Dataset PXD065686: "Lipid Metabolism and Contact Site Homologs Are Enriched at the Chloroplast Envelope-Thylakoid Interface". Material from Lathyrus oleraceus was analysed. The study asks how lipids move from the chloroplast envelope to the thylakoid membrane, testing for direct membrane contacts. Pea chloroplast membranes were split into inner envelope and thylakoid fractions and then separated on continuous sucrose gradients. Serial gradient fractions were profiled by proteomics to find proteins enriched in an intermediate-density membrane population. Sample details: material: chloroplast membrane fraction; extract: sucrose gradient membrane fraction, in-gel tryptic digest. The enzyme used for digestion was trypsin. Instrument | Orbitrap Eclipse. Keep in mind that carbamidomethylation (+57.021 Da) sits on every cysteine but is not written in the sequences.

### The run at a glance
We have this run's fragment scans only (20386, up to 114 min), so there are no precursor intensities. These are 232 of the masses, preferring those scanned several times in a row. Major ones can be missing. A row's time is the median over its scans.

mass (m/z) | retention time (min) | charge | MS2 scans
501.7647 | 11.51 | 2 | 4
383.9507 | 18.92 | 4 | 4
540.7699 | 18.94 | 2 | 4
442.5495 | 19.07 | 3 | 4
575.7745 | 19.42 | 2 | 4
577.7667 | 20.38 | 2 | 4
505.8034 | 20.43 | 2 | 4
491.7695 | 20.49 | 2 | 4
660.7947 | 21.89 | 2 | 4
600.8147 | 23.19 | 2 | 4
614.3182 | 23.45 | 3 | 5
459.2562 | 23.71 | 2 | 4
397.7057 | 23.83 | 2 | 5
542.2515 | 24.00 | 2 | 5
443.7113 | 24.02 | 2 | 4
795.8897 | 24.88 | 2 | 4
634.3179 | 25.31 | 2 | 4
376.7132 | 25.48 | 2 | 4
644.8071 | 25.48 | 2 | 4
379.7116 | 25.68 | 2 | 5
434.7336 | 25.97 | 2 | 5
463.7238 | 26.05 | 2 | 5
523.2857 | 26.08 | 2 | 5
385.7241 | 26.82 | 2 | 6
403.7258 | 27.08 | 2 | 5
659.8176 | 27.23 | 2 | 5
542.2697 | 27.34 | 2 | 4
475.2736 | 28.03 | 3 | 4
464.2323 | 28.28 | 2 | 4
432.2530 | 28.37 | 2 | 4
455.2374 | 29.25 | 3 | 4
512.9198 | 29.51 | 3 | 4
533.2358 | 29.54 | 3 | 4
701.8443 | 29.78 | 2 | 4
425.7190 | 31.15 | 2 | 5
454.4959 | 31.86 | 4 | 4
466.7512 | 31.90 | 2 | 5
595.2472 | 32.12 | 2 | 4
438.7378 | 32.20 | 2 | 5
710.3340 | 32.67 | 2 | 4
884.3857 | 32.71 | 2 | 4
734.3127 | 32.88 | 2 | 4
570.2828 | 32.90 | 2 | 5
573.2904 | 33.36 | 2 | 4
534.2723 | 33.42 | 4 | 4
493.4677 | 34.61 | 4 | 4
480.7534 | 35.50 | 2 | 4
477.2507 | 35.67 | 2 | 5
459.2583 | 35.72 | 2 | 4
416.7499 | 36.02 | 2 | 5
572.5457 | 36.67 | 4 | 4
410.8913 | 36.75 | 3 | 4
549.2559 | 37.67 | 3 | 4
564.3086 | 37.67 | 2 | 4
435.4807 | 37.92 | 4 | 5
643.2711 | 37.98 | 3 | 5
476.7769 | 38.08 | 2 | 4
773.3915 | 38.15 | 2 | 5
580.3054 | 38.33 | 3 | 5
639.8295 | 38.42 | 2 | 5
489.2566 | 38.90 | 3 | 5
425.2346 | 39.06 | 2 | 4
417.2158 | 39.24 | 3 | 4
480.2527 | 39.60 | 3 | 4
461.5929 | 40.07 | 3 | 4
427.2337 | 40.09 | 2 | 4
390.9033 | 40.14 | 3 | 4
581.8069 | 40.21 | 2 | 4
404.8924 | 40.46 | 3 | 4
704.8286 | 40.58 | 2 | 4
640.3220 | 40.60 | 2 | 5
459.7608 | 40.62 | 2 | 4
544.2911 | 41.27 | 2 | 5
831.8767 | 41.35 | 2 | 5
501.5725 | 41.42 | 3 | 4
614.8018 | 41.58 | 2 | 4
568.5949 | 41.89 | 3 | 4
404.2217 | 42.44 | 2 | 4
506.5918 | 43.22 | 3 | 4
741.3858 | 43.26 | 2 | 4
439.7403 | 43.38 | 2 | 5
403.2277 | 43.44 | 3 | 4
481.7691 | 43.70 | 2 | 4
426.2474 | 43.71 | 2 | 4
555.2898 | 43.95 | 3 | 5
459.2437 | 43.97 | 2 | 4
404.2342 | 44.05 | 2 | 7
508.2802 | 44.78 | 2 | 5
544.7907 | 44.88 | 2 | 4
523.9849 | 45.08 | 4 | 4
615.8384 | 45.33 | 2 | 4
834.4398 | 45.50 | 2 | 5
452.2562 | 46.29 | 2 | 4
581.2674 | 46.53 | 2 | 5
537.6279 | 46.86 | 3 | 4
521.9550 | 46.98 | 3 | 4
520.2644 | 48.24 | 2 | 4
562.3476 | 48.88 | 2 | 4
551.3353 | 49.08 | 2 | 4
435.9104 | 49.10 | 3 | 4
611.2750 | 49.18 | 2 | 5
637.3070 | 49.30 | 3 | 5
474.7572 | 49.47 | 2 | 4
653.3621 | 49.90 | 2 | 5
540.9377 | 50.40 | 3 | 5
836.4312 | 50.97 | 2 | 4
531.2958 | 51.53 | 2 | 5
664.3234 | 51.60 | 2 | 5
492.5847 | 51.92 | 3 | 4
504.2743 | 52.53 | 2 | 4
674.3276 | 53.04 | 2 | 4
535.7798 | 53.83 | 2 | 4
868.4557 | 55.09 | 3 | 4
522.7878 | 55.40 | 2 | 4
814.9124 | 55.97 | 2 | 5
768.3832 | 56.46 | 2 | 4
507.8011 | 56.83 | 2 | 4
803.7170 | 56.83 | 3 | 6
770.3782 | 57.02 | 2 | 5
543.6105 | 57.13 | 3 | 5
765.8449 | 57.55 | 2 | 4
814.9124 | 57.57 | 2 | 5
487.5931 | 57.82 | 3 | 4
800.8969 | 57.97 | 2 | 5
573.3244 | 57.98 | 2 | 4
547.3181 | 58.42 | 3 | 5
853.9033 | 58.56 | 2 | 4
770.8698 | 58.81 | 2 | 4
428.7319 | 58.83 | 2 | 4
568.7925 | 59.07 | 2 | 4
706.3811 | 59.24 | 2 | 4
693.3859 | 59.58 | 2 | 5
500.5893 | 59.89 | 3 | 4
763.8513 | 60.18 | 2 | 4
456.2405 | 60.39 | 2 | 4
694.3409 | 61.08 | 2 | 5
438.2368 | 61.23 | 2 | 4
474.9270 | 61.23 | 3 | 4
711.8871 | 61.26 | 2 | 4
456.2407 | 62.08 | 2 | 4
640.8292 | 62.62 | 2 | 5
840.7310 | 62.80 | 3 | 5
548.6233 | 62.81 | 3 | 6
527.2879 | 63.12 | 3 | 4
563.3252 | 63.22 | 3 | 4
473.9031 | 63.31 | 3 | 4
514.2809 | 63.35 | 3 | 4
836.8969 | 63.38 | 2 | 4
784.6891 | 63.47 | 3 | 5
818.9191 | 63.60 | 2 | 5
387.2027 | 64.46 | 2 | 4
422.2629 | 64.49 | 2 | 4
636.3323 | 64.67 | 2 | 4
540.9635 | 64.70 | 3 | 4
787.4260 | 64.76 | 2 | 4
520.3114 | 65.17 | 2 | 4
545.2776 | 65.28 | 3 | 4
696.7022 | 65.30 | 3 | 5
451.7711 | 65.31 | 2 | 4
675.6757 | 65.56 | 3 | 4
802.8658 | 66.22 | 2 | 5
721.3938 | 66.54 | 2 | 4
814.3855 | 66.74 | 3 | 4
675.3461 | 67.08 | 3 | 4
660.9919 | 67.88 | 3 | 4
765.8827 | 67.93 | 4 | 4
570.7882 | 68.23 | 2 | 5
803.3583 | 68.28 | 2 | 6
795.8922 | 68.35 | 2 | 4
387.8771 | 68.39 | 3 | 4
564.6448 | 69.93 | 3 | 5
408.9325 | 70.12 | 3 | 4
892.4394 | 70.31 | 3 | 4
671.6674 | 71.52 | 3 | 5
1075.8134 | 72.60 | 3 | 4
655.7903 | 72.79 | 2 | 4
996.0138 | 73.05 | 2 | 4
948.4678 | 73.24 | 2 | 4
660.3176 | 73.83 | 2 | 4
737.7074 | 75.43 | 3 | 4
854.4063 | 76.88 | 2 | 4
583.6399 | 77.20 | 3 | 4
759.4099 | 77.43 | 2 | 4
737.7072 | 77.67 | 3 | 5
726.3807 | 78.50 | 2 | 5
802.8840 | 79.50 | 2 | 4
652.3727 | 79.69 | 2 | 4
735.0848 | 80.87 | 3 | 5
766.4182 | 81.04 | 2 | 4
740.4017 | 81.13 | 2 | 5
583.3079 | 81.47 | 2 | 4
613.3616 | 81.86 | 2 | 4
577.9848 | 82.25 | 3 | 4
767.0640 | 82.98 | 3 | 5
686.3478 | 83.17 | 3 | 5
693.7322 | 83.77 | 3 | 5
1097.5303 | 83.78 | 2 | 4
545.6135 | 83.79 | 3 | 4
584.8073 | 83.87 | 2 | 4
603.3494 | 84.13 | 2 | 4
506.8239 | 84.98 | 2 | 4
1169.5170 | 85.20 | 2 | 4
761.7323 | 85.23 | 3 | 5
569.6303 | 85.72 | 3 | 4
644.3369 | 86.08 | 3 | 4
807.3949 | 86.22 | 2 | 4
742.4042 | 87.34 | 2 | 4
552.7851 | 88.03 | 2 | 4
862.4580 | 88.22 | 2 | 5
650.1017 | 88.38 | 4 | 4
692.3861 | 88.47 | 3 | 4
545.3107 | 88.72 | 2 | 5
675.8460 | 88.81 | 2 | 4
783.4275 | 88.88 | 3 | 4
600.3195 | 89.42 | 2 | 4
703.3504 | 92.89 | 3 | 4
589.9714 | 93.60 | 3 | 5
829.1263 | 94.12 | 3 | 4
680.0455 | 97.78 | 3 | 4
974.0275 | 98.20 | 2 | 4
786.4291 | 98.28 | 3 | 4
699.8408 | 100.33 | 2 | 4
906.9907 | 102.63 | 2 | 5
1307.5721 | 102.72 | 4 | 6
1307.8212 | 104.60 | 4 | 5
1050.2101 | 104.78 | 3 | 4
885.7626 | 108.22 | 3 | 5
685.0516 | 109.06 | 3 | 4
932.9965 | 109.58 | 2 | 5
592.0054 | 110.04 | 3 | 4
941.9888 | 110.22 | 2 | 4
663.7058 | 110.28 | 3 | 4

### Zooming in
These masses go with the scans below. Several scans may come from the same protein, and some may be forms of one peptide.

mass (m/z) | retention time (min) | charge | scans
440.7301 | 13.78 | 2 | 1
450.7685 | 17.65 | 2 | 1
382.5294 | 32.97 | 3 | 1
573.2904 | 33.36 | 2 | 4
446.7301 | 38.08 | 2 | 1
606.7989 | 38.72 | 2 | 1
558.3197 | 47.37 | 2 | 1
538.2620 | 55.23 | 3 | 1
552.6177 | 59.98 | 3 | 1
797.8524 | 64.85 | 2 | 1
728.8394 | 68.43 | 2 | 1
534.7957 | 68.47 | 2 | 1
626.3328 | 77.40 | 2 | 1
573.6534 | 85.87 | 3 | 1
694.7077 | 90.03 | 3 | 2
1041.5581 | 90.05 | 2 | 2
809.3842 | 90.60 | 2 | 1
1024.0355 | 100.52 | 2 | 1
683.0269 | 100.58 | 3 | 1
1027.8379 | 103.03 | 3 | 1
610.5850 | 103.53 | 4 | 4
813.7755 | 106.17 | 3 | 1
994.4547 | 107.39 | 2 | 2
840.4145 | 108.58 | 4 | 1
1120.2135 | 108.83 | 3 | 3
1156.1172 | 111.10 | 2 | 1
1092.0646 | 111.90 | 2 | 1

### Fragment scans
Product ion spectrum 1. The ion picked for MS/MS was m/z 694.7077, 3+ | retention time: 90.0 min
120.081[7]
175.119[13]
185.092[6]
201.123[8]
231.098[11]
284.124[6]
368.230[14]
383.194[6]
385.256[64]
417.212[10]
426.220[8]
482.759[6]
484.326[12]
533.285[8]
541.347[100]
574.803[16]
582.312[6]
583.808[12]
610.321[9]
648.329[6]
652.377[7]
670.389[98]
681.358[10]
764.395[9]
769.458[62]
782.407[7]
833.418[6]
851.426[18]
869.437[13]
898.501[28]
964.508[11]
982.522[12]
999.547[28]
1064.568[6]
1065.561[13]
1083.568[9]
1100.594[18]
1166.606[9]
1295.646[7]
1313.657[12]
Ion assignments: {"175.119": "y1+ +R", "385.256": "y3+ +PL", "484.326": "y4+ +V", "541.347": "y5+ +G", "670.389": "y6+ +E", "769.458": "y7+ +V", "898.501": "y8+ +E", "999.547": "y9+ +T", "1100.594": "y10+ +T", "383.194": "b4+", "610.321": "b7+ +GGL", "681.358": "b8+ +A", "782.407": "b9+ +T", "869.437": "b10+ +S", "982.522": "b11+ +L", "1083.568": "b12+ +T", "1313.657": "b14+ +TE", "368.230": "y3-NH3+", "652.377": "y6-H2O+", "764.395": "b9-H2O+", "851.426": "b10-H2O+", "964.508": "b11-H2O+", "1065.561": "b12-H2O+", "1166.606": "b13-H2O+", "1295.646": "b14-H2O+", "201.123": "internal-SL", "231.098": "internal-TE", "284.124": "internal-GPE"}
Candidate peptides: {"VGPEGGLATSLTTEVEGVPLR": "high"}
From: Cohesin loading factor Ssl3 (KIW84_075504, A0A9D4VWW2)

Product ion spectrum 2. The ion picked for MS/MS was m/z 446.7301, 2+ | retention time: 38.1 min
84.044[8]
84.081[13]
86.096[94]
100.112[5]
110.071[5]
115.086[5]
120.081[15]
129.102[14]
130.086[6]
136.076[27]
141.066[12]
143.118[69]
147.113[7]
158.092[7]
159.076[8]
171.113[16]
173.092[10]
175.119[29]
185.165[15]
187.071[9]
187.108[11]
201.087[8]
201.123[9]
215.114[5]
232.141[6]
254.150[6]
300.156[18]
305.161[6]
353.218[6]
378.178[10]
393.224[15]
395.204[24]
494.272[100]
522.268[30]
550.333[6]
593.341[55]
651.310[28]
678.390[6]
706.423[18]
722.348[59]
Ion assignments: {"175.119": "y1+ +R", "393.224": "y3+ +AF", "522.268": "y4+ +Q[Deamidated]", "651.310": "y5+ +E", "722.348": "y6+ +A", "171.113": "b2+ +GL", "158.092": "y1-NH3+", "305.161": "y2-NH3+", "143.118": "a2+", "173.092": "internal-AE-CO", "201.087": "internal-AE", "84.044": "Imm-E-H2O", "86.096": "Imm-L/I", "120.081": "Imm-F"}
Candidate peptides: {"GLAEQ[Deamidated]AFR": "high"}
From: Protein TIC110, chloroplastic (TIC110, O24303)

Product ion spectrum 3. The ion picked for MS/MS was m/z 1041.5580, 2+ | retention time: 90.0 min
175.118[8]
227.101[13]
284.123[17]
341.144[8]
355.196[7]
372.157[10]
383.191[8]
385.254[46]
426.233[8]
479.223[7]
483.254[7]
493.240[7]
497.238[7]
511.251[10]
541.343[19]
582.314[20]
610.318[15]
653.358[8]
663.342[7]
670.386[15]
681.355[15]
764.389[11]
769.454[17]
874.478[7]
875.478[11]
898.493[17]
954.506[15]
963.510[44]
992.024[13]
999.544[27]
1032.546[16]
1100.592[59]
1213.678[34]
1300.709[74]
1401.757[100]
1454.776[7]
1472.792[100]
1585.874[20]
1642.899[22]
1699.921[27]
The same neutral mass as scan 1, at another charge and at about the same time. The peaks in common include that scan's y1+, y3+, y5+, y6+, y7+, y8+, y9+ and y10+.
Ion assignments: {"175.118": "y1+ +R", "385.254": "y3+ +PL", "541.343": "y5+ +GV", "670.386": "y6+ +E", "769.454": "y7+ +V", "898.493": "y8+ +E", "999.544": "y9+ +T", "1100.592": "y10+ +T", "1213.678": "y11+ +L", "1300.709": "y12+ +S", "1401.757": "y13+ +T", "1472.792": "y14+ +A", "1585.874": "y15+ +L", "1642.899": "y16+ +G", "1699.921": "y17+ +G", "963.510": "y19++ +PE", "992.024": "y20++ +G", "383.191": "b4+", "497.238": "b6+ +GG", "610.318": "b7+ +L", "681.355": "b8+ +A", "653.358": "y6-NH3+", "1454.776": "y14-H2O+", "954.506": "y19-H2O++", "479.223": "b6-H2O+", "663.342": "b8-H2O+", "764.389": "b9-H2O+", "355.196": "a4+", "1032.546": "precursor-H2O++", "227.101": "internal-PE", "284.123": "internal-GPE", "341.144": "internal-GPEG"}
Candidate peptides: {"VGPEGGLATSLTTEVEGVPLR": "high"}
From: Cohesin loading factor Ssl3 (KIW84_075504, A0A9D4VWW2)

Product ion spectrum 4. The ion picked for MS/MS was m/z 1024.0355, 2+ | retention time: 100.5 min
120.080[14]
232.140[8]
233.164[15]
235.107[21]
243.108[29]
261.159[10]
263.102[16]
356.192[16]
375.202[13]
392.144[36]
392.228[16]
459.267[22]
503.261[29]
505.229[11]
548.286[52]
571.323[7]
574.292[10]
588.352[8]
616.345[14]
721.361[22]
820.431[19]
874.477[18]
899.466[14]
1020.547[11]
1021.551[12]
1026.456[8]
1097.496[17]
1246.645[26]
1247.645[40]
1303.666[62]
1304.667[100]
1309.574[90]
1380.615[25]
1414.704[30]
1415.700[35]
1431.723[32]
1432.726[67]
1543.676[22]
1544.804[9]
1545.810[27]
Ion assignments: {"232.140": "y2+ +GR", "459.267": "y4+ +NL", "574.292": "y5+ +D", "721.361": "y6+ +F", "820.431": "y7+ +V", "1020.547": "y9+ +SI", "1246.645": "y11+ +PE", "1303.666": "y12+ +G", "1431.723": "y13+ +Q", "1544.804": "y14+ +I", "261.159": "b2+ +FL", "375.202": "b3+ +N", "503.261": "b4+ +Q", "616.345": "b5+ +I", "1414.704": "y13-NH3+", "233.164": "a2+", "588.352": "a5+", "356.192": "internal-LNQ", "120.080": "Imm-F", "1021.551": "y9+ M+1", "1247.645": "y11+ M+1", "1415.700": "y13-NH3+ M+1"}
Candidate peptides: {"FLNQIQGPESIVFDNLGR": "high"}
From: Cohesin loading factor Ssl3 (KIW84_075504, A0A9D4VWW2)

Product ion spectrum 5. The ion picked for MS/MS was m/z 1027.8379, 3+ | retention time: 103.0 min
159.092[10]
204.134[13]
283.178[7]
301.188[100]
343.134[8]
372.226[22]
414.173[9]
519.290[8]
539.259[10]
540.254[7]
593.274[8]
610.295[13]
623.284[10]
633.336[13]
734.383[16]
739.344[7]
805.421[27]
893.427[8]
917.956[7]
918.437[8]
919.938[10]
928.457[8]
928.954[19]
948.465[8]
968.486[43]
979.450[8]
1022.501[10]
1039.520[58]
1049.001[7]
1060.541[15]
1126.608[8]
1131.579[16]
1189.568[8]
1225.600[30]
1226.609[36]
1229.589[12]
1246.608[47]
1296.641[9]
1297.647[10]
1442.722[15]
Ion assignments: none
Candidate peptides: not identified
Some peaks fit a peptide that may have been co-isolated: GPIENLADHLADPVNNNAWAYATNFAPGK (3+, m/z 1027.50): y2+ 204.134, y3+ 301.188, y4+ 372.226, y5+ 519.290, y6+ 633.336, y7+ 734.383, y8+ 805.421, y9+ 968.486, y10+ 1039.520, b10+ 1060.541, b11+ 1131.579, y11+ 1225.600, b12+ 1246.608, y12+ 1296.641, b14+ 1442.722

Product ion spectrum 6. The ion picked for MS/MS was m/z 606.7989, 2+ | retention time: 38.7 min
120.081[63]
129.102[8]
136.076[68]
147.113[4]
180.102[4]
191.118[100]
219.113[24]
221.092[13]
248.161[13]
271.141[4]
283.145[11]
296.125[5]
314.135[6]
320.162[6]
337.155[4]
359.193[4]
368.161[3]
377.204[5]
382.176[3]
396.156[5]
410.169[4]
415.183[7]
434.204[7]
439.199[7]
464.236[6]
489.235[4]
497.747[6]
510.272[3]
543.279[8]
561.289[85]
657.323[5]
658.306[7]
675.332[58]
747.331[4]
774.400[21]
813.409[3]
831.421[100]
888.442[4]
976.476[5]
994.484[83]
Ion assignments: {"147.113": "y1+ +K", "248.161": "y2+ +T", "377.204": "y3+ +E", "464.236": "y4+ +S", "561.289": "y5+ +P", "675.332": "y6+ +N", "774.400": "y7+ +V", "831.421": "y8+ +G", "994.484": "y9+ +Y", "497.747": "y9++", "219.113": "b2+ +AF", "382.176": "b3+ +Y", "439.199": "b4+ +G", "129.102": "y1-H2O+", "359.193": "y3-H2O+", "543.279": "y5-H2O+", "657.323": "y6-H2O+", "658.306": "y6-NH3+", "813.409": "y8-H2O+", "976.476": "y9-H2O+", "489.235": "y9-NH3++", "191.118": "a2+", "221.092": "internal-YG", "271.141": "internal-GVN", "296.125": "internal-PSE-H2O", "314.135": "internal-PSE", "320.162": "internal-YGV", "368.161": "internal-FYG", "415.183": "internal-PSET", "434.204": "internal-YGVN", "120.081": "Imm-F", "136.076": "Imm-Y"}
Candidate peptides: {"AFYGVNPSETK": "high"}
From: Allene oxide synthase (aos, Q3LI85)

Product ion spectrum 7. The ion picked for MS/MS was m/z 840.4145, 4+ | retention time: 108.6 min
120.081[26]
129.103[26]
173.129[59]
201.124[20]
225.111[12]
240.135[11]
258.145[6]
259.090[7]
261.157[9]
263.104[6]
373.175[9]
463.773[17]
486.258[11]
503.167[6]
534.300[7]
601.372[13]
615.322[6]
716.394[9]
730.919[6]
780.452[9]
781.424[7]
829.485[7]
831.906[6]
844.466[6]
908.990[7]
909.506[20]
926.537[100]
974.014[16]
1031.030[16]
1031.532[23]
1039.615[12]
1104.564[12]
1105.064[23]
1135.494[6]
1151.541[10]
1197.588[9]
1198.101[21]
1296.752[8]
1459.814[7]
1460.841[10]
Ion assignments: {"261.157": "y2+ +NK", "601.372": "y5+ +LNI", "716.394": "y6+ +D", "829.485": "y7+ +L", "926.537": "y8+ +P", "463.773": "y8++", "1039.615": "y9+ +I", "1296.752": "y11+ +EK", "1459.814": "y12+ +Y", "844.466": "y14++ +EV", "908.990": "y15++ +E", "1031.030": "y17++ +DE", "1104.564": "y18++ +F", "1197.588": "y20++ +GE", "201.124": "b2+ +TV", "258.145": "b3+ +G", "373.175": "b4+ +D", "486.258": "b5+ +I", "1151.541": "b12+", "129.103": "y1-H2O+", "909.506": "y8-NH3+", "240.135": "b3-H2O+", "615.322": "b6-H2O+", "173.129": "a2+", "263.104": "internal-FD", "503.167": "internal-DEEE", "120.081": "Imm-F", "1031.532": "y17++ M+1", "1105.064": "y18++ M+1"}
Candidate peptides: {"TVGDIFSSGTGEFDEEEVYEKIPLDLNINK": "high"}
From: Protein TIC110, chloroplastic (TIC110, O24303)

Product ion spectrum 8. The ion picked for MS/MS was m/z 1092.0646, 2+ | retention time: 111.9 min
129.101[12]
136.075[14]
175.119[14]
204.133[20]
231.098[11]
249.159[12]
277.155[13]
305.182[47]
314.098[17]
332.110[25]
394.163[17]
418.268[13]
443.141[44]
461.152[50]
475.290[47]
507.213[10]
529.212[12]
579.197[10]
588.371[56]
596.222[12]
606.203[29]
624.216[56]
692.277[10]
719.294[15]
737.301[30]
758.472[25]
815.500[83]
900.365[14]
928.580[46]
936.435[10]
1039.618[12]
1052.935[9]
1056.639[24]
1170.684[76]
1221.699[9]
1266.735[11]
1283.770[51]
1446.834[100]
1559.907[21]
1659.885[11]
Ion assignments: {"204.133": "y2+ +GK", "305.182": "y3+ +T", "418.268": "y4+ +L", "475.290": "y5+ +G", "588.371": "y6+ +L", "758.472": "y8+ +GI", "815.500": "y9+ +G", "928.580": "y10+ +L", "1056.639": "y11+ +Q", "1170.684": "y12+ +N", "1283.770": "y13+ +L", "1446.834": "y14+ +Y", "1559.907": "y15+ +I", "332.110": "b3+ +DDT", "461.152": "b4+ +E", "624.216": "b5+ +Y", "737.301": "b6+ +I", "900.365": "b7+ +Y", "129.101": "y1-H2O+", "1039.618": "y11-NH3+", "1266.735": "y13-NH3+", "314.098": "b3-H2O+", "443.141": "b4-H2O+", "606.203": "b5-H2O+", "719.294": "b6-H2O+", "596.222": "a5+", "231.098": "internal-TE", "249.159": "internal-YI-CO", "277.155": "internal-YI", "394.163": "internal-TEY", "136.075": "Imm-Y"}
Candidate peptides: {"DDTEYIYLNQLGGILGLTGK": "high"}
From: Protein TIC110, chloroplastic (TIC110, O24303)

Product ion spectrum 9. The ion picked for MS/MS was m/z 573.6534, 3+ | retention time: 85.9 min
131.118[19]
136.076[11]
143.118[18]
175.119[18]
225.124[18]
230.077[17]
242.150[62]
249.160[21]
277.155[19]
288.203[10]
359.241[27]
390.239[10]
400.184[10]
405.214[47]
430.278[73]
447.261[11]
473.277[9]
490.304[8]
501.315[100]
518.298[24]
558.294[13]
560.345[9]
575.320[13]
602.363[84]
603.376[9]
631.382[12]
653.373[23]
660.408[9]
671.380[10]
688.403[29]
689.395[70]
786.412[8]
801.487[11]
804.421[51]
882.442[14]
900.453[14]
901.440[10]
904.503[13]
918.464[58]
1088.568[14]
Ion assignments: {"175.119": "y1+ +R", "288.203": "y2+ +L", "359.241": "y3+ +A", "430.278": "y4+ +A", "501.315": "y5+ +A", "602.363": "y6+ +T", "689.395": "y7+ +S", "804.421": "y8+ +D", "918.464": "y9+ +N", "1088.568": "y11+ +GI", "242.150": "b2+ +LQ", "405.214": "b3+ +Y", "518.298": "b4+ +L", "631.382": "b5+ +L", "688.403": "b6+ +G", "801.487": "b7+ +I", "786.412": "y8-H2O+", "900.453": "y9-H2O+", "901.440": "y9-NH3+", "225.124": "b2-NH3+", "671.380": "b6-NH3+", "490.304": "a4+", "660.408": "a6+", "230.077": "internal-ND", "249.160": "internal-YL-CO", "277.155": "internal-YL", "390.239": "internal-YLL", "400.184": "internal-GIND", "447.261": "internal-YLLG", "136.076": "Imm-Y"}
Candidate peptides: {"LQYLLGINDSTAAALR": "high"}
From: Protein TIC110, chloroplastic (TIC110, O24303)

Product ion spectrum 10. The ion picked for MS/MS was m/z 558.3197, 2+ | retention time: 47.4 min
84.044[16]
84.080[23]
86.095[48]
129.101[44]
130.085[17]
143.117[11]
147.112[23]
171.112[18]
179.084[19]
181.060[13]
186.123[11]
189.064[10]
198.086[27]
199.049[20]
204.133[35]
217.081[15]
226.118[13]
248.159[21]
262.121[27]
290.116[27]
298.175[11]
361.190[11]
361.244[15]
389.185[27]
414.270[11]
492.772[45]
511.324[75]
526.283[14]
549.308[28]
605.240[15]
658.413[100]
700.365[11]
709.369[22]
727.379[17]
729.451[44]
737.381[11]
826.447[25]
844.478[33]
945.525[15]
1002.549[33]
Ion assignments: {"147.112": "y1+ +K", "248.159": "y2+ +T", "361.244": "y3+ +I", "658.413": "y6+ +PSI", "729.451": "y7+ +A", "844.478": "y8+ +D", "945.525": "y9+ +T", "1002.549": "y10+ +G", "171.112": "b2+ +LG", "129.101": "y1-H2O+", "130.085": "y1-NH3+", "492.772": "y10-H2O++", "737.381": "b8-H2O+", "143.117": "a2+", "549.308": "precursor-H2O++", "217.081": "internal-TD", "298.175": "internal-PSI", "84.080": "Imm-K-NH3", "86.095": "Imm-L/I"}
Candidate peptides: {"LGTDAPSIITK": "high"}
From: Allene oxide synthase (aos, Q3LI85)

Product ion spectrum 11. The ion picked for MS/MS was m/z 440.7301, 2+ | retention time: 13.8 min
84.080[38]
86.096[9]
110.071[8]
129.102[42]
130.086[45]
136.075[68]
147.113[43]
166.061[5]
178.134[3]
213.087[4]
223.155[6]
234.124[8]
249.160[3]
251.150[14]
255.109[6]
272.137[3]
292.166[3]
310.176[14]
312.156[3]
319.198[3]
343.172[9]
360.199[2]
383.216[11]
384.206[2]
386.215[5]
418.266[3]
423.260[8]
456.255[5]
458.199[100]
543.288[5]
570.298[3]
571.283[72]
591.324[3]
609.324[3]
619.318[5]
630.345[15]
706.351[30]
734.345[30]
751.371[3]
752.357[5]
Ion assignments: {"147.113": "y1+ +K", "310.176": "y2+ +Y", "423.260": "y3+ +L", "609.324": "y5+ +AD", "383.216": "y6++ +R", "272.137": "b2+ +DR", "343.172": "b3+ +A", "458.199": "b4+ +D", "571.283": "b5+ +L", "734.345": "b6+ +Y", "129.102": "y1-H2O+", "130.086": "y1-NH3+", "292.166": "y2-H2O+", "255.109": "b2-NH3+", "543.288": "a5+", "706.351": "a6+", "456.255": "internal-RADL", "84.080": "Imm-K-NH3", "86.096": "Imm-L/I", "136.075": "Imm-Y"}
Candidate peptides: {"DRADLYK": "high"}
From: Protein TIC110, chloroplastic (TIC110, O24303)

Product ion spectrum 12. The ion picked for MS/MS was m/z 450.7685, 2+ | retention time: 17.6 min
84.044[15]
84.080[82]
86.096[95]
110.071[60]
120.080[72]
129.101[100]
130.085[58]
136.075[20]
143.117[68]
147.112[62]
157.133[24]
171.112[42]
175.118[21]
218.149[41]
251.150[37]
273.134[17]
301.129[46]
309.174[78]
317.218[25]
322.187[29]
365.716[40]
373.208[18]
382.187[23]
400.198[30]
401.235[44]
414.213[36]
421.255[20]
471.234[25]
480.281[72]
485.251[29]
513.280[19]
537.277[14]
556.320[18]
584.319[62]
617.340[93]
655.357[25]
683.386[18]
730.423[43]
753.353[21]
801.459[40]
Ion assignments: {"147.112": "y1+ +K", "218.149": "y2+ +A", "317.218": "y3+ +V", "480.281": "y4+ +Y", "617.340": "y5+ +H", "309.174": "y5++", "730.423": "y6+ +I", "365.716": "y6++", "801.459": "y7+ +A", "401.235": "y7++", "171.112": "b2+ +VA", "421.255": "b4+ +IH", "584.319": "b5+ +Y", "683.386": "b6+ +V", "129.101": "y1-H2O+", "130.085": "y1-NH3+", "143.117": "a2+", "556.320": "a5+", "251.150": "internal-IH", "273.134": "internal-HY-CO", "301.129": "internal-HY", "322.187": "internal-AIH", "400.198": "internal-HYV", "414.213": "internal-IHY", "471.234": "internal-HYVA", "485.251": "internal-AIHY", "513.280": "internal-IHYV", "84.080": "Imm-K-NH3", "86.096": "Imm-L/I", "110.071": "Imm-H", "136.075": "Imm-Y"}
Candidate peptides: {"VAIHYVAK": "high"}
From: peptidylprolyl isomerase (KIW84_062100, A0A9D4W605)

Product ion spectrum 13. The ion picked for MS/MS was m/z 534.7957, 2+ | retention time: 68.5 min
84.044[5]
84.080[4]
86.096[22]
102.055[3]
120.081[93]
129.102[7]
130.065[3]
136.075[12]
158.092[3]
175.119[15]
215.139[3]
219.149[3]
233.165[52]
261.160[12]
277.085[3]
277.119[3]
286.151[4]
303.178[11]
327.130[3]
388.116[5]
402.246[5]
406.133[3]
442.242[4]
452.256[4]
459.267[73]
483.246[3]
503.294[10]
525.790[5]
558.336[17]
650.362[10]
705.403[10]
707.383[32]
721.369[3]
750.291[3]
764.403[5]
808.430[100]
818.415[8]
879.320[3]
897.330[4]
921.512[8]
Ion assignments: {"175.119": "y1+ +R", "503.294": "y4+ +NTL", "650.362": "y5+ +F", "707.383": "y6+ +G", "808.430": "y7+ +T", "921.512": "y8+ +L", "261.160": "b2+ +FL", "158.092": "y1-NH3+", "452.256": "y8-H2O++", "233.165": "a2+", "525.790": "precursor-H2O++", "215.139": "internal-LT", "86.096": "Imm-L/I", "120.081": "Imm-F"}
Candidate peptides: {"FLTGFNTLR": "high"}
From: Peroxisomal membrane protein PMP30B (KIW84_075080, A0A9D4ZXN0)
Likely interfering peptide: AGSEFEEM[Oxidation]FVGVGAR (3+, m/z 534.58): y3+ 303.178, y4+ 402.246, y5+ 459.267, y6+ 558.336, y7+ 705.403, b7+ 750.291, b8+ 897.330

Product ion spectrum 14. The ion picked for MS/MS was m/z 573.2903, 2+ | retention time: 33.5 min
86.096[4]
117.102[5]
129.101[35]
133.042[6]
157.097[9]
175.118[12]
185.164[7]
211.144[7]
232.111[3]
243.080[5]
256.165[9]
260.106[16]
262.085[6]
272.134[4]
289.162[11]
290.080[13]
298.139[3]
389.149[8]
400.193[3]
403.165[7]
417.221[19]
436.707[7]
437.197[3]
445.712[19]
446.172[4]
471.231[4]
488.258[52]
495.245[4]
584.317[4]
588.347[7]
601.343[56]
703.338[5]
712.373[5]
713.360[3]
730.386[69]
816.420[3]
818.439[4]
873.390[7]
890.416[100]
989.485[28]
Ion assignments: {"175.118": "y1+ +R", "289.162": "y2+ +N", "417.221": "y3+ +Q", "488.258": "y4+ +A", "601.343": "y5+ +L", "730.386": "y6+ +E", "890.416": "y7+ +C", "445.712": "y7++", "989.485": "y8+ +V", "495.245": "y8++", "157.097": "b2+ +GV", "256.165": "b3+ +V", "272.134": "y2-NH3+", "400.193": "y3-NH3+", "471.231": "y4-NH3+", "584.317": "y5-NH3+", "712.373": "y6-H2O+", "713.360": "y6-NH3+", "873.390": "y7-NH3+", "436.707": "y7-H2O++", "437.197": "y7-NH3++", "129.101": "a2+", "232.111": "internal-VC-CO", "260.106": "internal-VC", "262.085": "internal-CE-CO", "290.080": "internal-CE", "389.149": "internal-VCE", "403.165": "internal-CEL", "86.096": "Imm-L/I", "133.042": "Imm-C(cam)"}
Candidate peptides: {"GVVCELAQNR": "high"}
From: Protein TIC110, chloroplastic (TIC110, O24303)

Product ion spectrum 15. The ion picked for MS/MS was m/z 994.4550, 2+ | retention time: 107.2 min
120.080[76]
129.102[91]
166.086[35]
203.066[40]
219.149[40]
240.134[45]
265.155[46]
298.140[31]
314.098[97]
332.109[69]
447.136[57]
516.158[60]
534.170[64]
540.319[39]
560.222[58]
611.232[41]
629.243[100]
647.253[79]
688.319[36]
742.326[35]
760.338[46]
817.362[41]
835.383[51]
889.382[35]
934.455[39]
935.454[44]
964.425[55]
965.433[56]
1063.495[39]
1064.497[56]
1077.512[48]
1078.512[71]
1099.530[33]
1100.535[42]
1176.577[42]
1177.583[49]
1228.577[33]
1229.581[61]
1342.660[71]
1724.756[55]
Ion assignments: {"166.086": "y1+ +F", "265.155": "y2+ +V", "540.319": "y4+ +KF", "1099.530": "y9+", "1228.577": "y10+ +E", "203.066": "b2+ +DS", "332.109": "b3+ +E", "447.136": "b4+ +D", "534.170": "b5+ +S", "647.253": "b6+ +L", "760.338": "b7+ +L", "889.382": "b8+ +E", "314.098": "b3-H2O+", "516.158": "b5-H2O+", "629.243": "b6-H2O+", "742.326": "b7-H2O+", "120.080": "Imm-F", "1100.535": "y9+ M+1"}
Candidate peptides: {"DSEDSLLETAEEEKFVF": "high"}
From: Protein TIC110, chloroplastic (TIC110, O24303)

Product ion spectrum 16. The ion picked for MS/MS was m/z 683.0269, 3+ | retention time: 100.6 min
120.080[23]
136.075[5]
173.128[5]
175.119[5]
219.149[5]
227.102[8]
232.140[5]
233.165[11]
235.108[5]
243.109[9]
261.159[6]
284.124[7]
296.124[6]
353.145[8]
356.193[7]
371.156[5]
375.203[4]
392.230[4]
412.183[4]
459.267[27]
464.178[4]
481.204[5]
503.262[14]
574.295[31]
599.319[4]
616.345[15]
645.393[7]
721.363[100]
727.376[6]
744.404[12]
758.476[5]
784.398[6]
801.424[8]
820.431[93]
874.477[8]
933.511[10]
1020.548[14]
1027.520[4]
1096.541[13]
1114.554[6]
The same neutral mass as scan 4, at another charge and at about the same time. The peaks in common include scan 4's b4+, b5+, y2+, y4+, y5+, y6+, y7+ and y9+.
Ion assignments: {"175.119": "y1+ +R", "232.140": "y2+ +G", "459.267": "y4+ +NL", "574.295": "y5+ +D", "721.363": "y6+ +F", "820.431": "y7+ +V", "933.511": "y8+ +I", "1020.548": "y9+ +S", "261.159": "b2+ +FL", "375.203": "b3+ +N", "503.262": "b4+ +Q", "616.345": "b5+ +I", "744.404": "b6+ +Q", "801.424": "b7+ +G", "1027.520": "b9+ +PE", "1114.554": "b10+ +S", "599.319": "b5-NH3+", "727.376": "b6-NH3+", "784.398": "b7-NH3+", "1096.541": "b10-H2O+", "233.165": "a2+", "227.102": "internal-PE", "243.109": "internal-NQ", "284.124": "internal-GPE", "356.193": "internal-LNQ", "371.156": "internal-GPES", "412.183": "internal-QGPE", "120.080": "Imm-F"}
Candidate peptides: {"FLNQIQGPESIVFDNLGR": "high"}
From: Cohesin loading factor Ssl3 (KIW84_075504, A0A9D4VWW2)

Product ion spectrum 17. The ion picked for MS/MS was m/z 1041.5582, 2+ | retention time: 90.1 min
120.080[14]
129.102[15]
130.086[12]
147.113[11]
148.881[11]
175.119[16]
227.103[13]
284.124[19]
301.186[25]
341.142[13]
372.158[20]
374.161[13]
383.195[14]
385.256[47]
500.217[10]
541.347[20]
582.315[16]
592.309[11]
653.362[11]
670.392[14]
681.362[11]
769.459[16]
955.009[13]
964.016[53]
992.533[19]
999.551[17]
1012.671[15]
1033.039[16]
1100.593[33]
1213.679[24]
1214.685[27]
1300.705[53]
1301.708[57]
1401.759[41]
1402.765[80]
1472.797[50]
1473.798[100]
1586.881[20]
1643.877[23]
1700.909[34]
Same precursor as scan 3 and at about the same time. Shared peaks include that scan's y6+, y7+, y9+, y10+, y11+, y12+, y13+ and y14+.
Ion assignments: {"175.119": "y1+ +R", "385.256": "y3+ +PL", "541.347": "y5+ +GV", "670.392": "y6+ +E", "769.459": "y7+ +V", "999.551": "y9+ +TE", "1100.593": "y10+ +T", "1213.679": "y11+ +L", "1300.705": "y12+ +S", "1401.759": "y13+ +T", "1472.797": "y14+ +A", "383.195": "b4+", "681.362": "b8+", "653.362": "y6-NH3+", "955.009": "y19-NH3++", "592.309": "b7-H2O+", "129.102": "a2+", "1033.039": "precursor-NH3++", "227.103": "internal-PE", "284.124": "internal-GPE", "1214.685": "y11+ M+1", "1301.708": "y12+ M+1"}
Candidate peptides: {"VGPEGGLATSLTTEVEGVPLR": "high"}
From: Cohesin loading factor Ssl3 (KIW84_075504, A0A9D4VWW2)

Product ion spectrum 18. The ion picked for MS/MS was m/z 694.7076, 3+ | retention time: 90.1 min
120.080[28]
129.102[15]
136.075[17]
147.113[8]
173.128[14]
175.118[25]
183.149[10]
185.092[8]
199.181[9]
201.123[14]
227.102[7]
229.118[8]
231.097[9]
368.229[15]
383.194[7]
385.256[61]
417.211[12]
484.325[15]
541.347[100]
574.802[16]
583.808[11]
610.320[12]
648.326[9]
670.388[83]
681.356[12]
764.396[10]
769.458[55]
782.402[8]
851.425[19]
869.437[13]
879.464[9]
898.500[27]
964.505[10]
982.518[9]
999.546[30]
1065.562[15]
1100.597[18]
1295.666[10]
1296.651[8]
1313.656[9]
Same precursor as scan 1 and at about the same time. Recurring here: scan 1's y3+, y4+, y5+, y6+, y7+, y8+, y9+ and y10+.
Ion assignments: {"175.118": "y1+ +R", "385.256": "y3+ +PL", "484.325": "y4+ +V", "541.347": "y5+ +G", "670.388": "y6+ +E", "769.458": "y7+ +V", "898.500": "y8+ +E", "999.546": "y9+ +T", "1100.597": "y10+ +T", "383.194": "b4+", "610.320": "b7+ +GGL", "681.356": "b8+ +A", "782.402": "b9+ +T", "869.437": "b10+ +S", "982.518": "b11+ +L", "1313.656": "b14+ +TTE", "368.229": "y3-NH3+", "764.396": "b9-H2O+", "851.425": "b10-H2O+", "964.505": "b11-H2O+", "1065.562": "b12-H2O+", "129.102": "a2+", "173.128": "internal-SL-CO", "201.123": "internal-SL", "227.102": "internal-PE", "229.118": "internal-EV", "231.097": "internal-TE"}
Candidate peptides: {"VGPEGGLATSLTTEVEGVPLR": "high"}
From: Cohesin loading factor Ssl3 (KIW84_075504, A0A9D4VWW2)

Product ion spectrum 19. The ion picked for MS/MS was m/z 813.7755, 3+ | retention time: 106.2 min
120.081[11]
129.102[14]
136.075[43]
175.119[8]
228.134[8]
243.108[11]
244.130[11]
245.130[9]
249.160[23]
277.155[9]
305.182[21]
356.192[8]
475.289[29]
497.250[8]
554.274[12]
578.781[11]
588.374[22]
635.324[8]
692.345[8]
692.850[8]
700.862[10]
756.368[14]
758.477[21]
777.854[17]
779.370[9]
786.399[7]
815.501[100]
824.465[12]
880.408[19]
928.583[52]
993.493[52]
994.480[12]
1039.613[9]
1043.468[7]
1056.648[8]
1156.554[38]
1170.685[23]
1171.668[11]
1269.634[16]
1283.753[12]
Compared with scan 8, the neutral mass is about 256.19 Da heavier. Shared peaks include scan 8's y3+, y5+, y6+, y8+, y9+, y10+, y11+ and y12+. Shifted by that mass: scan 8's b5+ to 880.408 (b7+ here), b6+ to 993.493 (b8+ here), b7+ to 1156.554 (b9+ here).
Ion assignments: {"305.182": "y3+ +TGK", "475.289": "y5+ +GL", "588.374": "y6+ +L", "758.477": "y8+ +GI", "815.501": "y9+ +G", "928.583": "y10+ +L", "1056.648": "y11+ +Q", "1170.685": "y12+ +N", "129.102": "b2++ +KK", "244.130": "b4++ +DD", "880.408": "b7+ +TEY", "993.493": "b8+ +I", "497.250": "b8++", "1156.554": "b9+ +Y", "578.781": "b9++", "1269.634": "b10+ +L", "635.324": "b10++", "692.345": "b11++ +N", "756.368": "b12++ +Q", "1039.613": "y11-NH3+", "228.134": "internal-LN", "243.108": "internal-NQ", "249.160": "internal-YI-CO", "277.155": "internal-YI", "356.192": "internal-LNQ", "136.075": "Imm-Y", "692.850": "b11++ M+1"}
Candidate peptides: {"KKDDTEYIYLNQLGGILGLTGK": "high"}
From: Protein TIC110, chloroplastic (TIC110, O24303)

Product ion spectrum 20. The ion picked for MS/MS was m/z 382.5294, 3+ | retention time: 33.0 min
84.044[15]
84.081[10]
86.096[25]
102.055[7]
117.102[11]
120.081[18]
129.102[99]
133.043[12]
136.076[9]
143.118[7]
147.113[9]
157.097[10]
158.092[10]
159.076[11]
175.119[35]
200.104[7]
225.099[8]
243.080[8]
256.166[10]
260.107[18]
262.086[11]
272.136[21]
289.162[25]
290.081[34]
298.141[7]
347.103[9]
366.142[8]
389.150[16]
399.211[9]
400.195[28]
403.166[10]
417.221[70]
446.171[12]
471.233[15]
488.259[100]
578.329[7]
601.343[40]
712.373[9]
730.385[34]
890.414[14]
Same neutral mass as scan 14, in a different charge state. Shared peaks include that scan's b3+, y1+, y2+, y3+, y4+, y5+, y6+ and y7+.
Ion assignments: {"175.119": "y1+ +R", "289.162": "y2+ +N", "417.221": "y3+ +Q", "488.259": "y4+ +A", "601.343": "y5+ +L", "730.385": "y6+ +E", "890.414": "y7+ +C", "157.097": "b2+ +GV", "256.166": "b3+ +V", "158.092": "y1-NH3+", "272.136": "y2-NH3+", "399.211": "y3-H2O+", "400.195": "y3-NH3+", "471.233": "y4-NH3+", "712.373": "y6-H2O+", "129.102": "a2+", "200.104": "internal-AQ", "260.107": "internal-VC", "262.086": "internal-CE-CO", "290.081": "internal-CE", "389.150": "internal-VCE", "403.166": "internal-CEL", "84.044": "Imm-E-H2O", "86.096": "Imm-L/I", "102.055": "Imm-E", "133.043": "Imm-C(cam)"}
Candidate peptides: {"GVVCELAQNR": "high"}
From: Protein TIC110, chloroplastic (TIC110, O24303)

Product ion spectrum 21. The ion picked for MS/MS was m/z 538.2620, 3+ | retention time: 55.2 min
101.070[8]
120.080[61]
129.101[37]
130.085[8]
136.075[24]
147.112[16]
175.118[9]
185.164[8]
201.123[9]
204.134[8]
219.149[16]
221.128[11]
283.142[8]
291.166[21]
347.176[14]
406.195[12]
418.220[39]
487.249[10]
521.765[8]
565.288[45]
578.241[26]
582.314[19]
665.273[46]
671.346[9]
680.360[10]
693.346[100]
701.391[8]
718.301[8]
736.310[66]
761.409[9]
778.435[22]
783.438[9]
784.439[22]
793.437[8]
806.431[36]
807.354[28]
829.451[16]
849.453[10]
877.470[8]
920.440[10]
Ion assignments: {"147.112": "y1+ +K", "204.134": "y2+ +G", "291.166": "y3+ +S", "406.195": "y4+ +D", "578.241": "y6+ +GD", "665.273": "y7+ +S", "736.310": "y8+ +A", "807.354": "y9+ +A", "920.440": "y10+ +L", "418.220": "b3+ +RNF", "565.288": "b4+ +F", "693.346": "b5+ +Q", "347.176": "b5++", "806.431": "b6+ +L", "877.470": "b7+ +A", "129.101": "y1-H2O+", "130.085": "y1-NH3+", "718.301": "y8-H2O+", "778.435": "a6+", "101.070": "Imm-Q", "120.080": "Imm-F"}
Candidate peptides: {"RNFFQLAASGDDSGK": "high"}
From: Cohesin loading factor Ssl3 (KIW84_075504, A0A9D4VWW2)

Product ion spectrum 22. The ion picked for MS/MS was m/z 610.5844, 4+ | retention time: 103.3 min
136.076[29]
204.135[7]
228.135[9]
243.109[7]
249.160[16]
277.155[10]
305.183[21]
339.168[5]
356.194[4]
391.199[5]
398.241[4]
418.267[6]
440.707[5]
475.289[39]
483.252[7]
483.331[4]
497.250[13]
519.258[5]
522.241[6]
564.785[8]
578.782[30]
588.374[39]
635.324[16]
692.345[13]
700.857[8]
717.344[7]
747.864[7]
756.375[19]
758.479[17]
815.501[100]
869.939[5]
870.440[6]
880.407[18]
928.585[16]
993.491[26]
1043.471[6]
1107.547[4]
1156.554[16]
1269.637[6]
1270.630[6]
The same neutral mass as scan 19, at another charge, but 3 min earlier. Recurring here: scan 19's b11++, b12++, y3+, y5+, y6+, y8+, y9+ and y10+.
Ion assignments: {"204.135": "y2+ +GK", "305.183": "y3+ +T", "418.267": "y4+ +L", "475.289": "y5+ +G", "588.374": "y6+ +L", "758.479": "y8+ +GI", "815.501": "y9+ +G", "928.585": "y10+ +L", "717.344": "b6+", "880.407": "b7+ +Y", "440.707": "b7++", "993.491": "b8+ +I", "497.250": "b8++", "1156.554": "b9+ +Y", "578.782": "b9++", "1269.637": "b10+ +L", "635.324": "b10++", "692.345": "b11++ +N", "756.375": "b12++ +Q", "869.939": "b15++ +LGG", "747.864": "b12-NH3++", "228.135": "internal-LN", "243.109": "internal-NQ", "249.160": "internal-YI-CO", "277.155": "internal-YI", "356.194": "internal-LNQ", "391.199": "internal-YLN", "519.258": "internal-YLNQ", "136.076": "Imm-Y", "870.440": "b15++ M+1", "1270.630": "b10+ M+1"}
Candidate peptides: {"KKDDTEYIYLNQLGGILGLTGK": "high"}
From: Protein TIC110, chloroplastic (TIC110, O24303)

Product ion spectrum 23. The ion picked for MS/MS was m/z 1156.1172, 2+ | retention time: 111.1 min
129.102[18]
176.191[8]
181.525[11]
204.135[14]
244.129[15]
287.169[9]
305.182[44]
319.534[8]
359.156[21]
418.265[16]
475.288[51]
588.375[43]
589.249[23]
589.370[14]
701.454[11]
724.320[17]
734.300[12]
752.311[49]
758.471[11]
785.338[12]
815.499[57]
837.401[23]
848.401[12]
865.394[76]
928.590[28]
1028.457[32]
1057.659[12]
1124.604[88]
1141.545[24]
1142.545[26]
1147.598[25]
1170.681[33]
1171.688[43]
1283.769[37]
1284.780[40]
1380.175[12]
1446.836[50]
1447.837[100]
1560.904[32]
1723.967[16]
Relative to scan 19, this peptide measures about 128.08 Da lighter. The peaks in common include scan 19's y3+, y5+, y6+, y8+, y9+, y10+ and y12+. Moved by the same mass: scan 19's b7+ to 752.311 (b6+ here), b8+ to 865.394 (b7+ here), b9+ to 1028.457 (b8+ here), b10+ to 1141.545 (b9+ here).
Ion assignments: {"204.135": "y2+ +GK", "305.182": "y3+ +T", "418.265": "y4+ +L", "475.288": "y5+ +G", "588.375": "y6+ +L", "701.454": "y7+ +I", "758.471": "y8+ +G", "815.499": "y9+ +G", "928.590": "y10+ +L", "1170.681": "y12+ +NQ", "1283.769": "y13+ +L", "1446.836": "y14+ +Y", "244.129": "b2+ +KD", "359.156": "b3+ +D", "589.249": "b5+ +TE", "752.311": "b6+ +Y", "865.394": "b7+ +I", "1028.457": "b8+ +Y", "1141.545": "b9+ +L", "129.102": "y1-H2O+", "287.169": "y3-H2O+", "734.300": "b6-H2O+", "724.320": "a6+", "837.401": "a7+", "1147.598": "precursor-NH3++", "1142.545": "b9+ M+1", "1171.688": "y12+ M+1", "1284.780": "y13+ M+1"}
Candidate peptides: {"KDDTEYIYLNQLGGILGLTGK": "high"}
From: Protein TIC110, chloroplastic (TIC110, O24303)

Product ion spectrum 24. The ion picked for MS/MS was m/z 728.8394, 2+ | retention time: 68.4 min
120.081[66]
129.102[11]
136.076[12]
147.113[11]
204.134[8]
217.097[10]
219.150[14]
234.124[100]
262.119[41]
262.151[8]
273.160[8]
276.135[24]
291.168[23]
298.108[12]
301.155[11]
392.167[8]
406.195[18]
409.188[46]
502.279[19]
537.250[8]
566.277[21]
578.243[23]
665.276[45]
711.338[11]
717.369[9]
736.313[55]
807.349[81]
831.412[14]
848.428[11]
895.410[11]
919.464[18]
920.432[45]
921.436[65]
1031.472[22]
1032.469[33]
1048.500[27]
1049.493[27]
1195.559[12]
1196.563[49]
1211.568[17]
Against scan 21, this peptide measures about 156.10 Da lighter. The peaks in common include scan 21's y2+, y3+, y4+, y6+, y7+, y8+, y9+ and y10+. Moved by the same mass: scan 21's b3+ to 262.119 (b2+ here), b4+ to 409.188 (b3+ here), b5+ to 537.250 (b4+ here).
Ion assignments: {"147.113": "y1+ +K", "204.134": "y2+ +G", "291.168": "y3+ +S", "406.195": "y4+ +D", "578.243": "y6+ +GD", "665.276": "y7+ +S", "736.313": "y8+ +A", "807.349": "y9+ +A", "920.432": "y10+ +L", "1048.500": "y11+ +Q", "1195.559": "y12+ +F", "262.119": "b2+ +NF", "409.188": "b3+ +F", "537.250": "b4+ +Q", "129.102": "y1-H2O+", "273.160": "y3-H2O+", "1031.472": "y11-NH3+", "234.124": "a2+", "276.135": "internal-FQ", "120.081": "Imm-F"}
Candidate peptides: {"NFFQLAASGDDSGK": "high"}
From: Cohesin loading factor Ssl3 (KIW84_075504, A0A9D4VWW2)

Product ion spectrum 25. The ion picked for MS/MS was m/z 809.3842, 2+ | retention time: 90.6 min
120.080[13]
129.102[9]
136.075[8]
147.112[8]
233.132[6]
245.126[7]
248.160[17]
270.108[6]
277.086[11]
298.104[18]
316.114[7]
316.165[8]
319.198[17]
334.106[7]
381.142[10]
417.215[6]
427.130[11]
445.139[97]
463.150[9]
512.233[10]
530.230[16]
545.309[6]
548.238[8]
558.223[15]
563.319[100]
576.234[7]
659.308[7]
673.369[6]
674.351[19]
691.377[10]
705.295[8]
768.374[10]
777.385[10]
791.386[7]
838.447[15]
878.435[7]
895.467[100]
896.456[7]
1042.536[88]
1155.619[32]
Ion assignments: {"147.112": "y1+ +K", "248.160": "y2+ +T", "319.198": "y3+ +A", "563.319": "y5+ +PF", "691.377": "y6+ +Q", "838.447": "y7+ +F", "895.467": "y8+ +G", "1042.536": "y9+ +F", "1155.619": "y10+ +L", "316.114": "b3+ +EGE", "463.150": "b4+ +M[Oxidation]", "576.234": "b5+ +L", "129.102": "y1-H2O+", "545.309": "y5-H2O+", "673.369": "y6-H2O+", "674.351": "y6-NH3+", "878.435": "y8-NH3+", "298.104": "b3-H2O+", "445.139": "b4-H2O+", "512.233": "b5-CH4SO+", "558.223": "b5-H2O+", "659.308": "b6-CH4SO+", "705.295": "b6-H2O+", "548.238": "a5+", "777.385": "precursor-CH4SO++", "245.126": "internal-PF", "277.086": "internal-EM[Oxidation]", "316.165": "internal-PFA", "334.106": "internal-GEM[Oxidation]", "417.215": "internal-PFAT", "120.080": "Imm-F"}
Candidate peptides: {"EGEM[Oxidation]LFGFQPFATK": "high"}
From: Allene oxide synthase (aos, Q3LI85)

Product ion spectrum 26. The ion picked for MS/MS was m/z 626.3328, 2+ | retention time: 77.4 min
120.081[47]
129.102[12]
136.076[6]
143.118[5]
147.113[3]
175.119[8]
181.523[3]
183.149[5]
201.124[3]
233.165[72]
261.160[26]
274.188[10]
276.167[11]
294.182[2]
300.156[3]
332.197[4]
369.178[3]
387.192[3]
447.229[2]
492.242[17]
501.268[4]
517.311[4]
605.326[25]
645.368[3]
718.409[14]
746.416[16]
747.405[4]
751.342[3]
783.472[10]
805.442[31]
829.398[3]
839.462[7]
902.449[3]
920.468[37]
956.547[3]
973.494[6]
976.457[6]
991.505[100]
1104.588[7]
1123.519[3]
Ion assignments: {"175.119": "y1+ +R", "276.167": "y2+ +T", "492.242": "y4+ +SE", "605.326": "y5+ +L", "718.409": "y6+ +L", "805.442": "y7+ +S", "920.468": "y8+ +D", "991.505": "y9+ +A", "1104.588": "y10+ +L", "261.160": "b2+ +FL", "332.197": "b3+ +A", "973.494": "y9-H2O+", "233.165": "a2+", "201.124": "internal-SL", "300.156": "internal-LAD", "120.081": "Imm-F"}
Candidate peptides: {"FLADSLLSETR": "high"}
From: FAD/NAD(P)-binding oxidoreductase family protein (KIW84_030314, A0A9D4XS06)

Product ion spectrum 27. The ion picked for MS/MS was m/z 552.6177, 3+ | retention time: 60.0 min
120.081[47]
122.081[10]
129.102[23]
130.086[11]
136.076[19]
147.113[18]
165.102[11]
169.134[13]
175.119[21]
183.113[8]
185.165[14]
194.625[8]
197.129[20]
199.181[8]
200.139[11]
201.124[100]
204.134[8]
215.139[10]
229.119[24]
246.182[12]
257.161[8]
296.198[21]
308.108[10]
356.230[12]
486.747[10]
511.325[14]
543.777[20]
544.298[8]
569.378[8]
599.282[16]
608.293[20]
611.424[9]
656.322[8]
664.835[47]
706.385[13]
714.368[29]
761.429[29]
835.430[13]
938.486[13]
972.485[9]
Ion assignments: {"147.113": "y1+ +K", "246.182": "y2+ +V", "706.385": "y6+", "835.430": "y7+ +E", "972.485": "y8+ +H", "486.747": "y8++", "608.293": "y10++ +EN", "664.835": "y11++ +I", "714.368": "y12++ +V", "229.119": "b2+ +DL", "129.102": "y1-H2O+", "130.086": "y1-NH3+", "356.230": "y3-H2O+", "599.282": "y10-H2O++", "656.322": "y11-NH3++", "201.124": "a2+", "120.081": "Imm-F"}
Candidate peptides: {"DLVIENHENAFQVK": "high"}
From: Allene oxide synthase (aos, Q3LI85)

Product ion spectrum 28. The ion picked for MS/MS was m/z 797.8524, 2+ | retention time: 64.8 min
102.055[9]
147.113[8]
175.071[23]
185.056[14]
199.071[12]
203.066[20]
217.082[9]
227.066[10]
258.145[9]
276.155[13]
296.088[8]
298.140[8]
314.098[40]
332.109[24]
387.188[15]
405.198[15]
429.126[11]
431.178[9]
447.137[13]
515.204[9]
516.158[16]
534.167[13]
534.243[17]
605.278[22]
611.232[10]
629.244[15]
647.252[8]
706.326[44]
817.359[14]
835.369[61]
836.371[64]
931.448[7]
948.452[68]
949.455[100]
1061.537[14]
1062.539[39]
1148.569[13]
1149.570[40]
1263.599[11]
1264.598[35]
Relative to scan 15, this peptide measures about 393.21 Da lighter. Recurring here: scan 15's b2+, b3+, b4+, b5+ and b6+. Moved by the same mass: that scan's y4+ to 147.113 (y1+ here), y9+ to 706.326 (y6+ here), y10+ to 835.369 (y7+ here).
Ion assignments: {"147.113": "y1+ +K", "276.155": "y2+ +E", "405.198": "y3+ +E", "534.243": "y4+ +E", "605.278": "y5+ +A", "706.326": "y6+ +T", "835.369": "y7+ +E", "948.452": "y8+ +L", "1061.537": "y9+ +L", "1148.569": "y10+ +S", "1263.599": "y11+ +D", "203.066": "b2+ +DS", "332.109": "b3+ +E", "447.137": "b4+ +D", "534.167": "b5+ +S", "647.252": "b6+ +L", "258.145": "y2-H2O+", "387.188": "y3-H2O+", "817.359": "y7-H2O+", "185.056": "b2-H2O+", "314.098": "b3-H2O+", "429.126": "b4-H2O+", "516.158": "b5-H2O+", "629.244": "b6-H2O+", "175.071": "a2+", "199.071": "internal-SE-H2O", "217.082": "internal-SE", "431.178": "internal-ETAE", "102.055": "Imm-E", "836.371": "y7+ M+1"}
Candidate peptides: {"DSEDSLLETAEEEK": "high"}
From: Protein TIC110, chloroplastic (TIC110, O24303)

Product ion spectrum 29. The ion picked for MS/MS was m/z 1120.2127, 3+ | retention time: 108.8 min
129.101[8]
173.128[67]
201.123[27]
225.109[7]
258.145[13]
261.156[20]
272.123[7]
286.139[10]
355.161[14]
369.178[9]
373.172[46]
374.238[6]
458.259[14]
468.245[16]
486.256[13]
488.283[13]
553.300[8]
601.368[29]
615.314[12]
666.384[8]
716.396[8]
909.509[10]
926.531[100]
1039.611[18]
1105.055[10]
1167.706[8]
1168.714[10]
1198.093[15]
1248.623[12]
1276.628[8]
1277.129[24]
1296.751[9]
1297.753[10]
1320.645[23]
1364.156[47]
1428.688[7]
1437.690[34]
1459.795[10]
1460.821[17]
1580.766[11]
The same neutral mass as scan 7, in a different charge state and at about the same time. The peaks in common include scan 7's b4+, b5+, y2+, y5+, y6+, y8+, y9+ and y11+.
Ion assignments: {"261.156": "y2+ +NK", "374.238": "y3+ +I", "488.283": "y4+ +N", "601.368": "y5+ +L", "716.396": "y6+ +D", "926.531": "y8+ +PL", "1039.611": "y9+ +I", "1167.706": "y10+ +K", "1296.751": "y11+ +E", "1276.628": "y22++", "201.123": "b2+ +TV", "258.145": "b3+ +G", "373.172": "b4+ +D", "486.256": "b5+ +I", "129.101": "y1-H2O+", "909.509": "y8-NH3+", "1428.688": "y25-NH3++", "355.161": "b4-H2O+", "468.245": "b5-H2O+", "615.314": "b6-H2O+", "173.128": "a2+", "458.259": "a5+", "272.123": "internal-VGD", "286.139": "internal-GDI", "553.300": "internal-PLDLN", "666.384": "internal-PLDLNI", "1168.714": "y10+ M+1", "1297.753": "y11+ M+1"}
Candidate peptides: {"TVGDIFSSGTGEFDEEEVYEKIPLDLNINK": "high"}
From: Protein TIC110, chloroplastic (TIC110, O24303)

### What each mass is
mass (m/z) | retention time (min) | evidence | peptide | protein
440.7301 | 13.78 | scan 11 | DRADLYK | TIC110
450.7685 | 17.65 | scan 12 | VAIHYVAK | peptidylprolyl isomerase (A0A9D4W605)
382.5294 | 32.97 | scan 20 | GVVCELAQNR | TIC110
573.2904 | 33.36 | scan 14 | GVVCELAQNR | TIC110
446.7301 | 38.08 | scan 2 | GLAEQ[Deamidated]AFR | TIC110
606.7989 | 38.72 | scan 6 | AFYGVNPSETK | aos
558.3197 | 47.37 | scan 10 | LGTDAPSIITK | aos
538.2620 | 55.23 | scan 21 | RNFFQLAASGDDSGK | Cohesin loading factor Ssl3 (A0A9D4VWW2)
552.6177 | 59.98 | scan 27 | DLVIENHENAFQVK | aos
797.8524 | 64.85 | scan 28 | DSEDSLLETAEEEK | TIC110
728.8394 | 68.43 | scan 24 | NFFQLAASGDDSGK | Cohesin loading factor Ssl3 (A0A9D4VWW2)
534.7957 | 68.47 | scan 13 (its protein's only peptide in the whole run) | FLTGFNTLR | Peroxisomal membrane protein PMP30B (A0A9D4ZXN0) (rests on one peptide)
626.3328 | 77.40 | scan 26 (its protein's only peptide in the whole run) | FLADSLLSETR | FAD/NAD(P)-binding oxidoreductase family protein (A0A9D4XS06) (rests on one peptide)
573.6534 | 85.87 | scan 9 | LQYLLGINDSTAAALR | TIC110
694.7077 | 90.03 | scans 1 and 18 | VGPEGGLATSLTTEVEGVPLR | Cohesin loading factor Ssl3 (A0A9D4VWW2)
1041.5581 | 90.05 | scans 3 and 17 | VGPEGGLATSLTTEVEGVPLR | Cohesin loading factor Ssl3 (A0A9D4VWW2)
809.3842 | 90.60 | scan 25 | EGEM[Oxidation]LFGFQPFATK | aos
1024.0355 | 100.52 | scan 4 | FLNQIQGPESIVFDNLGR | Cohesin loading factor Ssl3 (A0A9D4VWW2)
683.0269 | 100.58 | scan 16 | FLNQIQGPESIVFDNLGR | Cohesin loading factor Ssl3 (A0A9D4VWW2)
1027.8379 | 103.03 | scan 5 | no label | -
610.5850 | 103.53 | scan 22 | KKDDTEYIYLNQLGGILGLTGK | TIC110
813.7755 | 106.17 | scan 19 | KKDDTEYIYLNQLGGILGLTGK | TIC110
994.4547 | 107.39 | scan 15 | DSEDSLLETAEEEKFVF | TIC110
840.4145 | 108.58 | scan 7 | TVGDIFSSGTGEFDEEEVYEKIPLDLNINK | TIC110
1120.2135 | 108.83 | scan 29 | TVGDIFSSGTGEFDEEEVYEKIPLDLNINK | TIC110
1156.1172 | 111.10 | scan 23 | KDDTEYIYLNQLGGILGLTGK | TIC110
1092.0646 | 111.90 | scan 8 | DDTEYIYLNQLGGILGLTGK | TIC110

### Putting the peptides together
- Scans 1, 3, 4, 16, 17, 18, 21 and 24: 4 peptides of Cohesin loading factor Ssl3 (KIW84_075504, A0A9D4VWW2). These scans cover residues 64-81, 161-181 and 206-220 of its 398 residues.
- Scans 2, 7, 8, 9, 11, 14, 15, 19, 20, 22, 23, 28 and 29: 10 peptides of Protein TIC110, chloroplastic (TIC110, O24303). These scans cover residues 699-705, 728-749, 757-764, 854-883, 888-897 and 964-996 of its 996 residues.
- Scans 6, 10, 25 and 27: 4 peptides of Allene oxide synthase (aos, Q3LI85). These scans cover residues 88-109 and 263-290 of its 340 residues.